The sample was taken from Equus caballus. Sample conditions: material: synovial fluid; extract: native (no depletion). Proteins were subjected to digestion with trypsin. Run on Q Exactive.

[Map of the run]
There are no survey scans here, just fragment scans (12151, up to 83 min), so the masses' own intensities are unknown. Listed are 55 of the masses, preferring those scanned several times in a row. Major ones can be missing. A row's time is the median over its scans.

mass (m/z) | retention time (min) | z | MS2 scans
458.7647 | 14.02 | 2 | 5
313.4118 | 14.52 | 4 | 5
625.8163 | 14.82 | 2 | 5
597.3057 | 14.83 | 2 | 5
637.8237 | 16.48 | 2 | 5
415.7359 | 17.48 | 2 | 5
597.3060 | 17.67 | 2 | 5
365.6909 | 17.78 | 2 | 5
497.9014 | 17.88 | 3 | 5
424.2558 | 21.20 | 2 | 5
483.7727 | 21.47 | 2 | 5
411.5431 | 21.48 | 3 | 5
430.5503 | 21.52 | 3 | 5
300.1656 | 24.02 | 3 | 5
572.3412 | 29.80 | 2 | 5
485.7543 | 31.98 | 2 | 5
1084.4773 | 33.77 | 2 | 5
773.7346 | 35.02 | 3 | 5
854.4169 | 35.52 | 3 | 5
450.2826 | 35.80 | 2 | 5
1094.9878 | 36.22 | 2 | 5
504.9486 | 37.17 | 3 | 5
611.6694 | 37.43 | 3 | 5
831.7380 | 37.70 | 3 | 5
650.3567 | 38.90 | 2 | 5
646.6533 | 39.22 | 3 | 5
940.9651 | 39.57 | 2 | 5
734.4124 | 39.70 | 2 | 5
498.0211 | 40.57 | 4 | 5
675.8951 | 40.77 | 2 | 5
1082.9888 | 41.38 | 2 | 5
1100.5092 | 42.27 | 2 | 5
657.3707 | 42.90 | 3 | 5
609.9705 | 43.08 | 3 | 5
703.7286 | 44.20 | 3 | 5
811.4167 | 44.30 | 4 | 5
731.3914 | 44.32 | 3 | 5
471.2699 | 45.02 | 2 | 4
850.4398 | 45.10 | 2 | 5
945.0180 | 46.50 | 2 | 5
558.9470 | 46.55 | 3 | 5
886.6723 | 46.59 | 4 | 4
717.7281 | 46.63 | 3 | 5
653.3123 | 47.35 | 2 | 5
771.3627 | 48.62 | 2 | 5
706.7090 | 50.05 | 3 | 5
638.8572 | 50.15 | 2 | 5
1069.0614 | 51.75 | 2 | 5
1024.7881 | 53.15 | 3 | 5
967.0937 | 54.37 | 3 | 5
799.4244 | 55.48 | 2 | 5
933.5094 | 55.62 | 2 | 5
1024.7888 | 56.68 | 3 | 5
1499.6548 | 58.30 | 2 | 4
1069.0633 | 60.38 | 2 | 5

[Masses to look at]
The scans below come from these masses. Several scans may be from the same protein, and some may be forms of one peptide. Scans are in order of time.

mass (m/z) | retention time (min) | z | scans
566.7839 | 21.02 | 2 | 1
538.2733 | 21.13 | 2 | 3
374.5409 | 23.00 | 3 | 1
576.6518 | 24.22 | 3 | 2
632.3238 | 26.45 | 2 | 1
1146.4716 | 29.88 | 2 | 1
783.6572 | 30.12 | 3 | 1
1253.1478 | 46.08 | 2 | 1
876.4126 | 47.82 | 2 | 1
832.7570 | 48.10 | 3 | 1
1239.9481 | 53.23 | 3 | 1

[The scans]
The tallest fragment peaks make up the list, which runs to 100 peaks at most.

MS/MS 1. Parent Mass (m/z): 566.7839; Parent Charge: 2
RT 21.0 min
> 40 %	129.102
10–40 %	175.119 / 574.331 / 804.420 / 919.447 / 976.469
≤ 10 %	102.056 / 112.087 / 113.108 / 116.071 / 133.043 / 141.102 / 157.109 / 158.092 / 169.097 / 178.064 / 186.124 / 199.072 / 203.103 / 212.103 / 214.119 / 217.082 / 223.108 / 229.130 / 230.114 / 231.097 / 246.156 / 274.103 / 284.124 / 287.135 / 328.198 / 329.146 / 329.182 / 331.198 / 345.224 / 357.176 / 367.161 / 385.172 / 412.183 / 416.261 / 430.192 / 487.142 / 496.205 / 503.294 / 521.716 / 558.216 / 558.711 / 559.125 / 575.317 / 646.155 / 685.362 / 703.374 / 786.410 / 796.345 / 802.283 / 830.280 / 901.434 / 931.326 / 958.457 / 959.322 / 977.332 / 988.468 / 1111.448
Fragment matches:
| m/z | ion |
|---|---|
| 102.056 | Imm-E |
| 112.087 | Imm-R-NH3 |
| 129.102 | a1 |
| 157.109 | y1-H2O |
| 158.092 | y1-NH3 |
| 175.119 | y1 |
| 186.124 | a2 |
| 199.072 | internal DT-H2O |
| 203.103 | internal TE-CO |
| 212.103 | internal ASA-H2O |
| 214.119 | b2 |
| 217.082 | internal DT |
| 229.130 | y2-NH3 |
| 230.114 | internal ASA |
| 231.097 | internal TE |
| 246.156 | y2 |
| 274.103 | internal GDT |
| 328.198 | y3-NH3 |
| 329.146 | b3 |
| 329.182 | internal ASAV |
| 345.224 | y3 |
| 412.183 | b4-H2O |
| 416.261 | y4 |
| 430.192 | b4 |
| 503.294 | y5 |
| 574.331 | y6 |
| 685.362 | y7-H2O |
| 703.374 | y7 |
| 786.410 | y8-H2O |
| 804.420 | y8 |
| 901.434 | y9-H2O |
| 919.447 | y9 |
| 958.457 | b10 |
| 976.469 | y10 |
Ranked matches:
1) [Carbamidomethyl]-VGDTEASAVAR [highly likely]

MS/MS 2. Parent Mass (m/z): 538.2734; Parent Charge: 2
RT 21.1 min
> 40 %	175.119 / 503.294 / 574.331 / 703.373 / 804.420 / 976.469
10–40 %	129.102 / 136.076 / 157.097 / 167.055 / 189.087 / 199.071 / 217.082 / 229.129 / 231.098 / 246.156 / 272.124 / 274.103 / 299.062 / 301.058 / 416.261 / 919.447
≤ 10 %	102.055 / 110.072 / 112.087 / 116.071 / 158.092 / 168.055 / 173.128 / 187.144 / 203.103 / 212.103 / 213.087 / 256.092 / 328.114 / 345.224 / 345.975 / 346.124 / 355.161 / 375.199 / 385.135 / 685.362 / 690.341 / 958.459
Against scan 1, the neutral mass is about 57.02 Da lighter. The peaks in common include scan 1's y3, y4, y5, y6, y7, y8, y9 and y10. Moved by the same mass: scan 1's b2 to 157.097, b3 to 272.124.
Fragment matches:
| m/z | ion |
|---|---|
| 102.055 | Imm-E |
| 112.087 | Imm-R-NH3 |
| 129.102 | a2 |
| 157.097 | b2 |
| 158.092 | y1-NH3 |
| 175.119 | y1 |
| 189.087 | internal DT-CO |
| 199.071 | internal DT-H2O |
| 203.103 | internal TE-CO |
| 213.087 | internal TE-H2O |
| 217.082 | internal DT |
| 229.129 | y2-NH3 |
| 231.098 | internal TE |
| 246.156 | y2 |
| 256.092 | internal GDT-H2O |
| 272.124 | b3 |
| 274.103 | internal GDT |
| 328.114 | internal DTE-H2O |
| 345.224 | y3 |
| 346.124 | internal DTE |
| 355.161 | b4-H2O |
| 416.261 | y4 |
| 503.294 | y5 |
| 574.331 | y6 |
| 685.362 | y7-H2O |
| 703.373 | y7 |
| 804.420 | y8 |
| 919.447 | y9 |
| 958.459 | y10-H2O |
| 976.469 | y10 |
Ranked matches:
1) VGDTEASAVAR [almost certain]

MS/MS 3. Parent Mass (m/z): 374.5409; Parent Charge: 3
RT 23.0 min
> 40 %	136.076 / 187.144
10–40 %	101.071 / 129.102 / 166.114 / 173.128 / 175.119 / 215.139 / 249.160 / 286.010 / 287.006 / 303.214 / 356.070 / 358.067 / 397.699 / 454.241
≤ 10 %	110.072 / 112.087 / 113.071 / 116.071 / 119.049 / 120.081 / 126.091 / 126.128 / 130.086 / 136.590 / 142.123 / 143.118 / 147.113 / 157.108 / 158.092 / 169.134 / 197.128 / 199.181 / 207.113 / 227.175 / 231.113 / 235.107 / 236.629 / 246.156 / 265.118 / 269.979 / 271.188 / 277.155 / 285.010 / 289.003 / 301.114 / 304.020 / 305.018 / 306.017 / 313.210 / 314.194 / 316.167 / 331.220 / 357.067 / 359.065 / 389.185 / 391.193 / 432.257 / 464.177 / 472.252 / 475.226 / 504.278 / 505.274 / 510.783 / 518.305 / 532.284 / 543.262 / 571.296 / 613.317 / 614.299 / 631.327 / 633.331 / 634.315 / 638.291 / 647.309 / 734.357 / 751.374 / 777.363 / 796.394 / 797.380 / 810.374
Fragment matches: nothing assigned
Ranked matches: no confident match

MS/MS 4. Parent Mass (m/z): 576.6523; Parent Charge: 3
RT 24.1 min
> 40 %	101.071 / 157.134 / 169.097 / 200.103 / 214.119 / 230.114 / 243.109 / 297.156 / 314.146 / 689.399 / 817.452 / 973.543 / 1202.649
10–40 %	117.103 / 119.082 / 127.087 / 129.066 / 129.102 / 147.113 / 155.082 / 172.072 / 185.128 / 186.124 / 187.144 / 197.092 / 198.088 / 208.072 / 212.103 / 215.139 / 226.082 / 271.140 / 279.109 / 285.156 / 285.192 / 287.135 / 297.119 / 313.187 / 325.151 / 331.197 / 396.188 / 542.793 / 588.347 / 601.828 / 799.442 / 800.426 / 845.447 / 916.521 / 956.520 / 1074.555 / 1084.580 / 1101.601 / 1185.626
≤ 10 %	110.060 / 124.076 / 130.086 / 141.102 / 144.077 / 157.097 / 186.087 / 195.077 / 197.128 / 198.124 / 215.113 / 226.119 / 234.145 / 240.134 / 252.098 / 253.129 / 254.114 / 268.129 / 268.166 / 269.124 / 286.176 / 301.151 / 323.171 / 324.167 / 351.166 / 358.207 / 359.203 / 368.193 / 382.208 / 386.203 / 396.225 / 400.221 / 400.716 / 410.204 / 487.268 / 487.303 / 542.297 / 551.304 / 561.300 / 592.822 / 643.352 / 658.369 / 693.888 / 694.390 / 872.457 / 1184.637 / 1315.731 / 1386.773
Fragment matches:
| m/z | ion |
|---|---|
| 101.071 | Imm-Q |
| 129.066 | internal GA |
| 129.102 | y1-H2O |
| 130.086 | y1-NH3 |
| 144.077 | internal NG-CO |
| 147.113 | y1 |
| 157.097 | y3-H2O^2+ |
| 157.134 | internal AI-CO |
| 172.072 | internal NG |
| 185.128 | internal AI |
| 186.087 | internal QG |
| 186.124 | a2 |
| 187.144 | internal IT-CO |
| 197.092 | b2-NH3 |
| 197.128 | internal IT-H2O |
| 200.103 | internal GAA |
| 212.103 | internal TQ-H2O |
| 214.119 | b2 |
| 215.139 | internal IT |
| 230.114 | internal TQ |
| 234.145 | y2 |
| 243.109 | internal NGA |
| 253.129 | b3-H2O |
| 254.114 | b3-NH3 |
| 268.166 | internal AIT-H2O |
| 269.124 | internal TQG-H2O |
| 271.140 | b3 |
| 285.156 | internal QGV |
| 286.176 | internal AIT |
| 287.135 | internal TQG |
| 313.187 | y3-H2O |
| 314.146 | internal NGAA |
| 324.167 | b4-H2O |
| 325.151 | b4-NH3 |
| 331.197 | y3 |
| 359.203 | internal TTR |
| 386.203 | internal TQGV |
| 396.188 | b5-NH3 |
| 400.221 | y7-H2O^2+ |
| 400.716 | y7-NH3^2+ |
| 487.303 | y4 |
| 542.297 | y10-H2O^2+ |
| 542.793 | y10-NH3^2+ |
| 551.304 | y10^2+ |
| 588.347 | y5 |
| 592.822 | y11-H2O^2+ |
| 601.828 | y11^2+ |
| 658.369 | y12^2+ |
| 689.399 | y6 |
| 693.888 | y13^2+ |
| 694.390 | y13^2+ 13C |
| 799.442 | y7-H2O |
| 800.426 | y7-NH3 |
| 817.452 | y7 |
| 916.521 | y8 |
| 956.520 | y9-NH3 |
| 973.543 | y9 |
| 1084.580 | y10-NH3 |
| 1101.601 | y10 |
| 1184.637 | y11-H2O |
| 1185.626 | y11-NH3 |
| 1202.649 | y11 |
| 1315.731 | y12 |
| 1386.773 | y13 |
Ranked matches:
1) VNGAAITQGVQTTRPSK [almost certain]

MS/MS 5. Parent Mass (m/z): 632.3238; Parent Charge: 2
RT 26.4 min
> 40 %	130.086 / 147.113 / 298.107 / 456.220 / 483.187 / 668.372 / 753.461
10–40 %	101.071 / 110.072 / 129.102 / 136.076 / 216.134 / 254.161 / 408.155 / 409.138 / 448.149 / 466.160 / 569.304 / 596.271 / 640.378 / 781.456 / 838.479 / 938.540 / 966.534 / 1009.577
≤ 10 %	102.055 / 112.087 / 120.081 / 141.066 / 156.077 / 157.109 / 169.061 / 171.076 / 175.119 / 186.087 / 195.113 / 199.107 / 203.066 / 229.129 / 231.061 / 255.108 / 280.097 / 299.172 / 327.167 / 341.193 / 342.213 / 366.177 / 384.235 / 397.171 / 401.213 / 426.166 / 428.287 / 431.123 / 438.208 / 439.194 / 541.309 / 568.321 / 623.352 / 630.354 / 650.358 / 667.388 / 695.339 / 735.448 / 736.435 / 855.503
Fragment matches:
| m/z | ion |
|---|---|
| 101.071 | Imm-Q |
| 112.087 | Imm-R-NH3 |
| 129.102 | y1-H2O |
| 130.086 | y1-NH3 |
| 147.113 | y1 |
| 186.087 | internal GQ |
| 203.066 | internal SD |
| 254.161 | b2 |
| 280.097 | y2-H2O |
| 298.107 | y2 |
| 299.172 | internal IGQ |
| 341.193 | b3 |
| 408.155 | y3-H2O |
| 409.138 | y3-NH3 |
| 426.166 | y3 |
| 438.208 | b4-H2O |
| 439.194 | b4-NH3 |
| 456.220 | b4 |
| 466.160 | y4-NH3 |
| 483.187 | y4 |
| 541.309 | a5 |
| 569.304 | b5 |
| 596.271 | y5 |
| 640.378 | a6 |
| 650.358 | b6-H2O |
| 668.372 | b6 |
| 695.339 | y6 |
| 753.461 | a7 |
| 781.456 | b7 |
| 838.479 | b8 |
| 938.540 | a9 |
| 966.534 | b9 |
Ranked matches:
1) RPSDIVIGQC[Trioxidation]K [highly likely]

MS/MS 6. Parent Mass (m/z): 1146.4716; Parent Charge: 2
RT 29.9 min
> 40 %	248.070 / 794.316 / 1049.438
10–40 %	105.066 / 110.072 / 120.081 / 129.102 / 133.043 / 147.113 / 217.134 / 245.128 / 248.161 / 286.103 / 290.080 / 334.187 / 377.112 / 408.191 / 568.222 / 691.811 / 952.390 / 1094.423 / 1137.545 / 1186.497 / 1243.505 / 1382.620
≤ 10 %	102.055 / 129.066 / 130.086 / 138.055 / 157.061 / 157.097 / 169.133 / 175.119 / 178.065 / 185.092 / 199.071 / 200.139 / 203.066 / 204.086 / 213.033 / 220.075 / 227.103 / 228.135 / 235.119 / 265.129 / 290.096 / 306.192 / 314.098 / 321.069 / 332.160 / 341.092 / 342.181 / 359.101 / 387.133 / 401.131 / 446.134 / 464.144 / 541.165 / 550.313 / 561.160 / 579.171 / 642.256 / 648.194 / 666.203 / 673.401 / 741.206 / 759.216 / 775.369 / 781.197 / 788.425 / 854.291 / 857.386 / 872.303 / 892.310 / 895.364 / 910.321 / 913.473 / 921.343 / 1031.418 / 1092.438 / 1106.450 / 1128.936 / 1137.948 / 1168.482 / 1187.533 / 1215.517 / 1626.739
Fragment matches:
| m/z | ion |
|---|---|
| 102.055 | Imm-E |
| 110.072 | Imm-H |
| 120.081 | Imm-F |
| 129.102 | y1-H2O |
| 130.086 | y1-NH3 |
| 133.043 | Imm-C(cam) |
| 147.113 | y1 |
| 157.097 | internal SP-CO |
| 185.092 | internal SP |
| 203.066 | internal SD |
| 217.134 | internal PF-CO |
| 220.075 | a2 |
| 227.103 | internal PE |
| 235.119 | internal HP |
| 245.128 | internal PF |
| 248.070 | b2 |
| 248.161 | y2 |
| 290.080 | internal C[Carbamidomethyl]E |
| 290.096 | internal SDS |
| 321.069 | internal C[Carbamidomethyl]C[Carbamidomethyl] |
| 332.160 | internal SPF |
| 334.187 | internal PVH |
| 342.181 | internal PFP |
| 359.101 | b3-H2O |
| 377.112 | b3 |
| 387.133 | internal PEC[Carbamidomethyl] |
| 408.191 | y3 |
| 446.134 | b4-H2O |
| 464.144 | b4 |
| 561.160 | b5-H2O |
| 568.222 | y4 |
| 579.171 | b5 |
| 642.256 | internal PGTPEC[Carbamidomethyl] |
| 648.194 | b6-H2O |
| 666.203 | b6 |
| 691.811 | y12^2+ |
| 794.316 | y6 |
| 857.386 | y15^2+ |
| 892.310 | b8-H2O |
| 895.364 | y7 |
| 910.321 | b8 |
| 952.390 | y8 |
| 1049.438 | y9 |
| 1106.450 | b10 |
| 1137.948 | parent-NH3^2+ |
| 1168.482 | y10-H2O |
| 1186.497 | y10 |
| 1215.517 | a11 |
| 1243.505 | b11 |
| 1382.620 | y12 |
| 1626.739 | y14 |
Ranked matches:
1) SC[Carbamidomethyl]ESDSPFPVHPGTPEC[Carbamidomethyl]C[Carbamidomethyl]TK [almost certain]

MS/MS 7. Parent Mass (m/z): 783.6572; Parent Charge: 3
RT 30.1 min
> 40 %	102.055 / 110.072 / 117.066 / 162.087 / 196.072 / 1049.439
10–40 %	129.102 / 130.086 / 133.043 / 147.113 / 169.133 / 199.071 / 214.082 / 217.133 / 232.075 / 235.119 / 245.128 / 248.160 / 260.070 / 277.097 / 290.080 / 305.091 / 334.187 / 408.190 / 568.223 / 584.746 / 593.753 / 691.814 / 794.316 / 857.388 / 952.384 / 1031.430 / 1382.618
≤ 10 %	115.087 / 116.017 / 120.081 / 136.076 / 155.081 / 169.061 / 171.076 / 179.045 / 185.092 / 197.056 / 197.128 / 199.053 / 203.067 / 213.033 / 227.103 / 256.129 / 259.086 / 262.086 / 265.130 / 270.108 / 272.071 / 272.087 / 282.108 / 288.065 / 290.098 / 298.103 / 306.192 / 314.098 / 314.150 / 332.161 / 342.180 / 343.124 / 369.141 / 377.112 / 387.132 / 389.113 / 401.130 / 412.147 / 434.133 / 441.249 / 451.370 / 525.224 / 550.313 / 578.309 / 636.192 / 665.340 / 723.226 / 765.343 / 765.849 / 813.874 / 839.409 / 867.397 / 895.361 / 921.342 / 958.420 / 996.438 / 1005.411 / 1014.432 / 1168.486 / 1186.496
Relative to scan 6, the neutral mass is about 57.02 Da heavier. Recurring here: scan 6's y6, y7, y8, y9, y10, y12, y12^2+ and y15^2+. Shifted by that mass: scan 6's b2 to 305.091, b3 to 434.133, b5 to 636.192, b6 to 723.226.
Fragment matches:
| m/z | ion |
|---|---|
| 102.055 | Imm-E |
| 110.072 | Imm-H |
| 117.066 | a1 |
| 120.081 | Imm-F |
| 129.102 | y1-H2O |
| 130.086 | y1-NH3 |
| 133.043 | Imm-C(cam) |
| 147.113 | y1 |
| 155.081 | internal PG |
| 169.133 | internal PV-CO |
| 185.092 | internal SP |
| 197.128 | internal PV |
| 203.067 | internal SD |
| 217.133 | internal PF-CO |
| 227.103 | internal PE |
| 235.119 | internal HP |
| 245.128 | internal PF |
| 248.160 | y2 |
| 256.129 | internal PGT |
| 262.086 | internal C[Carbamidomethyl]T |
| 272.071 | internal C[Carbamidomethyl]E-H2O |
| 272.087 | internal SDS-H2O |
| 277.097 | a2 |
| 290.080 | internal C[Carbamidomethyl]E |
| 290.098 | internal SDS |
| 305.091 | b2 |
| 314.150 | internal SPF-H2O |
| 332.161 | internal SPF |
| 334.187 | internal PVH |
| 342.180 | internal PFP |
| 377.112 | internal C[Carbamidomethyl]ES |
| 387.132 | internal PEC[Carbamidomethyl] |
| 408.190 | y3 |
| 434.133 | b3 |
| 441.249 | internal PFPV |
| 525.224 | y9^2+ |
| 568.223 | y4 |
| 578.309 | internal PFPVH |
| 584.746 | y10-H2O^2+ |
| 593.753 | y10^2+ |
| 636.192 | b5 |
| 691.814 | y12^2+ |
| 723.226 | b6 |
| 765.343 | y13^2+ |
| 765.849 | y13^2+ 13C |
| 794.316 | y6 |
| 813.874 | y14^2+ |
| 857.388 | y15^2+ |
| 895.361 | y7 |
| 952.384 | y8 |
| 958.420 | y17^2+ |
| 1014.432 | y18-NH3^2+ |
| 1031.430 | y9-H2O |
| 1049.439 | y9 |
| 1168.486 | y10-H2O |
| 1186.496 | y10 |
| 1382.618 | y12 |
Ranked matches:
1) [Carbamidomethyl]-SC[Carbamidomethyl]ESDSPFPVHPGTPEC[Carbamidomethyl]C[Carbamidomethyl]TK [highly likely]

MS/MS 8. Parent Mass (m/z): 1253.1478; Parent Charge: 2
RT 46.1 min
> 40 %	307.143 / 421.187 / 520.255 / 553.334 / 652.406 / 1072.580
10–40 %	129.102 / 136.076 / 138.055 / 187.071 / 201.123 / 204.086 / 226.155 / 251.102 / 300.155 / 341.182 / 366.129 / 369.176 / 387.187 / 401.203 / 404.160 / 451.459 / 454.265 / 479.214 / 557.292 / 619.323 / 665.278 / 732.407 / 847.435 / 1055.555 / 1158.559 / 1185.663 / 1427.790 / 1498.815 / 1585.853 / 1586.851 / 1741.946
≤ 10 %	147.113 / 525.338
Fragment matches:
| m/z | ion |
|---|---|
| 129.102 | y1-H2O |
| 136.076 | Imm-Y |
| 147.113 | y1 |
| 187.071 | b2 |
| 201.123 | internal LS |
| 226.155 | internal PK |
| 251.102 | internal SY |
| 300.155 | b3 |
| 307.143 | y2 |
| 341.182 | internal PKD |
| 366.129 | internal SYD |
| 369.176 | b4-H2O |
| 387.187 | b4 |
| 401.203 | internal SALE |
| 404.160 | y3-NH3 |
| 421.187 | y3 |
| 454.265 | internal IPKD |
| 479.214 | internal DLSY |
| 520.255 | y4 |
| 553.334 | internal PKDIV |
| 619.323 | y5 |
| 652.406 | internal PKDIVV |
| 665.278 | b6 |
| 732.407 | y6 |
| 847.435 | y7 |
| 1055.555 | y9-NH3 |
| 1072.580 | y9 |
| 1185.663 | y10 |
| 1427.790 | y12 |
| 1498.815 | y13 |
| 1585.853 | y14 |
| 1586.851 | y14 13C |
| 1741.946 | y16 |
Ranked matches:
1) ADLSYDVGVSALEIPKDIVVNC[Carbamidomethyl]K [almost certain]

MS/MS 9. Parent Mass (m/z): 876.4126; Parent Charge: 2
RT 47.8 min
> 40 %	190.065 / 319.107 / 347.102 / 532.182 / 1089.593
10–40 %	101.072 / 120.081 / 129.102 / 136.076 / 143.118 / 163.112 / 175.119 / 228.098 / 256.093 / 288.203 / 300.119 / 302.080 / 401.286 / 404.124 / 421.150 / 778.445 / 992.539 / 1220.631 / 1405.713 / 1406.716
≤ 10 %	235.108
Fragment matches:
| m/z | ion |
|---|---|
| 101.072 | Imm-Q |
| 120.081 | Imm-F |
| 175.119 | y1 |
| 190.065 | a1 |
| 288.203 | y2 |
| 319.107 | a2 |
| 347.102 | b2 |
| 401.286 | y3 |
| 404.124 | b3 |
| 532.182 | b4 |
| 778.445 | y6 |
| 992.539 | y8 |
| 1089.593 | y9 |
| 1220.631 | y10 |
| 1405.713 | y12 |
| 1406.716 | y12 13C |
Ranked matches:
1) [Carbamidomethyl]-C[Carbamidomethyl]EGQMPDVTFELLR [more likely than not]
2) C[Carbamidomethyl]E[Carbamidomethyl]GQMPDVTFELLR [less likely]
These differ only in where the modification sits.

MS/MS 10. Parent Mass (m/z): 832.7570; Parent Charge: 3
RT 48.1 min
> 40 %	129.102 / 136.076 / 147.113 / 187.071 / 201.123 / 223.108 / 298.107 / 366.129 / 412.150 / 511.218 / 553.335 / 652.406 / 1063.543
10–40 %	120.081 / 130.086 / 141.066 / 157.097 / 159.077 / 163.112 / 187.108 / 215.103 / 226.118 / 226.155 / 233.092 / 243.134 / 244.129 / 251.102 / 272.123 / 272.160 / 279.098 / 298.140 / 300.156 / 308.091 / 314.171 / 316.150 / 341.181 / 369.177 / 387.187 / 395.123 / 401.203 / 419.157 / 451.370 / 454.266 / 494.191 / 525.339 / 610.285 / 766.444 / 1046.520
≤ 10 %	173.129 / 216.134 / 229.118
Fragment matches:
| m/z | ion |
|---|---|
| 129.102 | y1-H2O |
| 130.086 | y1-NH3 |
| 136.076 | Imm-Y |
| 147.113 | y1 |
| 157.097 | internal VG |
| 159.077 | a2 |
| 173.129 | internal LS-CO |
| 187.071 | b2 |
| 187.108 | internal VS |
| 201.123 | internal LS |
| 215.103 | internal DV |
| 216.134 | internal KD-CO |
| 223.108 | internal SY-CO |
| 226.155 | internal PK |
| 229.118 | internal DL |
| 233.092 | internal SY-H2O |
| 243.134 | internal LE |
| 244.129 | internal KD |
| 251.102 | internal SY |
| 272.123 | internal DVG |
| 272.160 | a3 |
| 279.098 | internal YD |
| 298.107 | y2 |
| 298.140 | internal DLS-H2O |
| 300.156 | b3 |
| 314.171 | internal ALE |
| 316.150 | internal DLS |
| 341.181 | internal PKD |
| 366.129 | internal SYD |
| 369.177 | b4-H2O |
| 387.187 | b4 |
| 395.123 | y3-NH3 |
| 401.203 | internal SALE |
| 412.150 | y3 |
| 454.266 | internal IPKD |
| 494.191 | y4-NH3 |
| 511.218 | y4 |
| 553.335 | internal PKDIV |
| 610.285 | y5 |
| 652.406 | internal PKDIVV |
| 1046.520 | y9-NH3 |
| 1063.543 | y9 |
Ranked matches:
1) ADLSYDVGVSALEIPKDIVVNC[Trioxidation]K [about even]

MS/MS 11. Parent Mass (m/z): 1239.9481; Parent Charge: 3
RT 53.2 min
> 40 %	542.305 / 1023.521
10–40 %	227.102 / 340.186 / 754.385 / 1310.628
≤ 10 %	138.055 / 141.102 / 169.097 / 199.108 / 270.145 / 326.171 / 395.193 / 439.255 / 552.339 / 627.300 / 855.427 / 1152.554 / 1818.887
Fragment matches:
| m/z | ion |
|---|---|
| 141.102 | internal AP-CO |
| 169.097 | internal AP |
| 199.108 | internal TP |
| 227.102 | internal PE |
| 270.145 | internal PAT |
| 326.171 | internal PVE |
| 340.186 | internal PEL |
| 395.193 | internal PAPE |
| 439.255 | internal PVEL |
| 542.305 | y6 |
| 552.339 | internal PVELL |
| 627.300 | internal PELSAE |
| 754.385 | y8 |
| 855.427 | y9 |
| 1023.521 | y11 |
| 1152.554 | y12 |
| 1310.628 | y14 |
Ranked matches:
1) SWSGDSAPVELLLSDETLPAPELSAEPATPDPAAGAR [about even]

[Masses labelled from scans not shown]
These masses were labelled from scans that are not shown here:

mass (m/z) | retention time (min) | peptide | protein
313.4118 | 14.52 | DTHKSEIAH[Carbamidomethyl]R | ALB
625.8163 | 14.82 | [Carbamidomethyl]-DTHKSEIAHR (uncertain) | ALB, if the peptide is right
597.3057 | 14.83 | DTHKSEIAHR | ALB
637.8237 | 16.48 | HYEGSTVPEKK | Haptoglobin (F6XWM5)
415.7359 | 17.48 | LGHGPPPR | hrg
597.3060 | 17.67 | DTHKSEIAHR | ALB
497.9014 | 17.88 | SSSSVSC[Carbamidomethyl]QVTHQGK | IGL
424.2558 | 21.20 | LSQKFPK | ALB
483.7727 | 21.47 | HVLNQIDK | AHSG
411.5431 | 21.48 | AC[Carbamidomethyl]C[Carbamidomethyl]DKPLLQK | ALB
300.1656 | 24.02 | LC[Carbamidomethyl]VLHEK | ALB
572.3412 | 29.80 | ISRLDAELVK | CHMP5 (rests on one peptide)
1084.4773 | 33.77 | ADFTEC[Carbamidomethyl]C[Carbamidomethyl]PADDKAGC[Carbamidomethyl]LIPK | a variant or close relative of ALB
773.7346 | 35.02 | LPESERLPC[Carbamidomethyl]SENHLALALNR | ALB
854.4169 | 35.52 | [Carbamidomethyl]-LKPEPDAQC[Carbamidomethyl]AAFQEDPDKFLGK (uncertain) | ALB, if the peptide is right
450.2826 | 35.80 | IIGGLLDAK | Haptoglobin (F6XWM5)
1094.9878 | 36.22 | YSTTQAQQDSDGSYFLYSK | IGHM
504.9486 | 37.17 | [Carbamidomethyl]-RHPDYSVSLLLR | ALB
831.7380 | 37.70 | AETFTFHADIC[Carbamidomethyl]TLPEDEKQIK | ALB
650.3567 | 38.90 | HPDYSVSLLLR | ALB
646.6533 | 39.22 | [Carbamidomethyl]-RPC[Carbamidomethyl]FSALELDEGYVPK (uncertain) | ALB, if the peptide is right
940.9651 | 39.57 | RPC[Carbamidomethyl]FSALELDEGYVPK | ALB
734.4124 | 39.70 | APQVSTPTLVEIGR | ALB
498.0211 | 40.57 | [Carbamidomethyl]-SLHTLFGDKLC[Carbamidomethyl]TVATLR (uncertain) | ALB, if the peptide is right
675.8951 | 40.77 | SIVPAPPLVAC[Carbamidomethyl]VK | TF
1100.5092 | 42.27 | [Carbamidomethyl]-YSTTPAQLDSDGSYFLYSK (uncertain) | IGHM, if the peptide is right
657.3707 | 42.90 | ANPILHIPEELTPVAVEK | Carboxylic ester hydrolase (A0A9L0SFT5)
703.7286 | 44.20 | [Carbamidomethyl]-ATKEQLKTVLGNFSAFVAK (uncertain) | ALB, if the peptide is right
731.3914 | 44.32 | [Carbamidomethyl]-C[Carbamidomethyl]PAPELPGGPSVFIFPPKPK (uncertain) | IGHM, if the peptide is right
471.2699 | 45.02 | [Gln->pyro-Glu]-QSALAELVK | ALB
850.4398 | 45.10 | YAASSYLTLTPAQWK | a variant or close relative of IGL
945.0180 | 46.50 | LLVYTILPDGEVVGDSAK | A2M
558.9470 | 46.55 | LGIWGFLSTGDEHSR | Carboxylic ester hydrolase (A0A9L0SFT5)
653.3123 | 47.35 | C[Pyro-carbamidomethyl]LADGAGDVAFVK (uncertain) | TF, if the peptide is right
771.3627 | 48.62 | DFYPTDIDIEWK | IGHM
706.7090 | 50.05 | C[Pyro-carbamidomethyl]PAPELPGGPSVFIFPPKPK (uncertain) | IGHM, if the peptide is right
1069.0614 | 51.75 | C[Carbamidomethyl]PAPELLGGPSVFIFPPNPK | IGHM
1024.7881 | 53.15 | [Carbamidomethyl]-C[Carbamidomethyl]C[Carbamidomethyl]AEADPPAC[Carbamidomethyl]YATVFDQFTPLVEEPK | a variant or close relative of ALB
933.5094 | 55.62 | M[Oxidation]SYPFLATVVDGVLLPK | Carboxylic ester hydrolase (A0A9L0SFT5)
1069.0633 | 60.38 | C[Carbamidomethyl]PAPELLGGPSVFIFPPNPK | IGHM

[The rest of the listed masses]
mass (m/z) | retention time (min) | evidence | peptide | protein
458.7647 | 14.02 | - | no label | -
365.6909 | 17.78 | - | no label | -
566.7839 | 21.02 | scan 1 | [Carbamidomethyl]-VGDTEASAVAR | A1BG
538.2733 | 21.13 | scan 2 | VGDTEASAVAR | A1BG
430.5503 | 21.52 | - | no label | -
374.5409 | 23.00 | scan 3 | no label | -
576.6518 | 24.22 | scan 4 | VNGAAITQGVQTTRPSK | a variant or close relative of IGL
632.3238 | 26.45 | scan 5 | RPSDIVIGQC[Trioxidation]K | hrg
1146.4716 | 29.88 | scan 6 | SC[Carbamidomethyl]ESDSPFPVHPGTPEC[Carbamidomethyl]C[Carbamidomethyl]TK | Vitamin D-binding protein (F6T0P6)
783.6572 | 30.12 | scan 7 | [Carbamidomethyl]-SC[Carbamidomethyl]ESDSPFPVHPGTPEC[Carbamidomethyl]C[Carbamidomethyl]TK | Vitamin D-binding protein (F6T0P6)
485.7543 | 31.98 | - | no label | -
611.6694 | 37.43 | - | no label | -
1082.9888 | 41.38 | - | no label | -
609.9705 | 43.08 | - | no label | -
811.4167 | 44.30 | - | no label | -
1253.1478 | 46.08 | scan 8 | ADLSYDVGVSALEIPKDIVVNC[Carbamidomethyl]K | hrg
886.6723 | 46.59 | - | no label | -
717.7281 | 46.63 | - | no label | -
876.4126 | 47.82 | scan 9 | [Carbamidomethyl]-C[Carbamidomethyl]EGQMPDVTFELLR (uncertain) | A1BG, if the peptide is right
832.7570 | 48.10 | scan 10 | ADLSYDVGVSALEIPKDIVVNC[Trioxidation]K (only a guess) | hrg, if the peptide is right
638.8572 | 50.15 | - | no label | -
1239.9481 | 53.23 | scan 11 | SWSGDSAPVELLLSDETLPAPELSAEPATPDPAAGAR (uncertain) | A1BG, if the peptide is right
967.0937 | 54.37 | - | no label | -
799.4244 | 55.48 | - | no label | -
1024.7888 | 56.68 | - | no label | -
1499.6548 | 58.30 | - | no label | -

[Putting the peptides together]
- Scans 5 and 8: 2 peptides of Histidine-rich glycoprotein (hrg, A0A915VF08). These scans cover residues 99-109 and 223-245 of its 509 residues. Scan 10 may belong here too.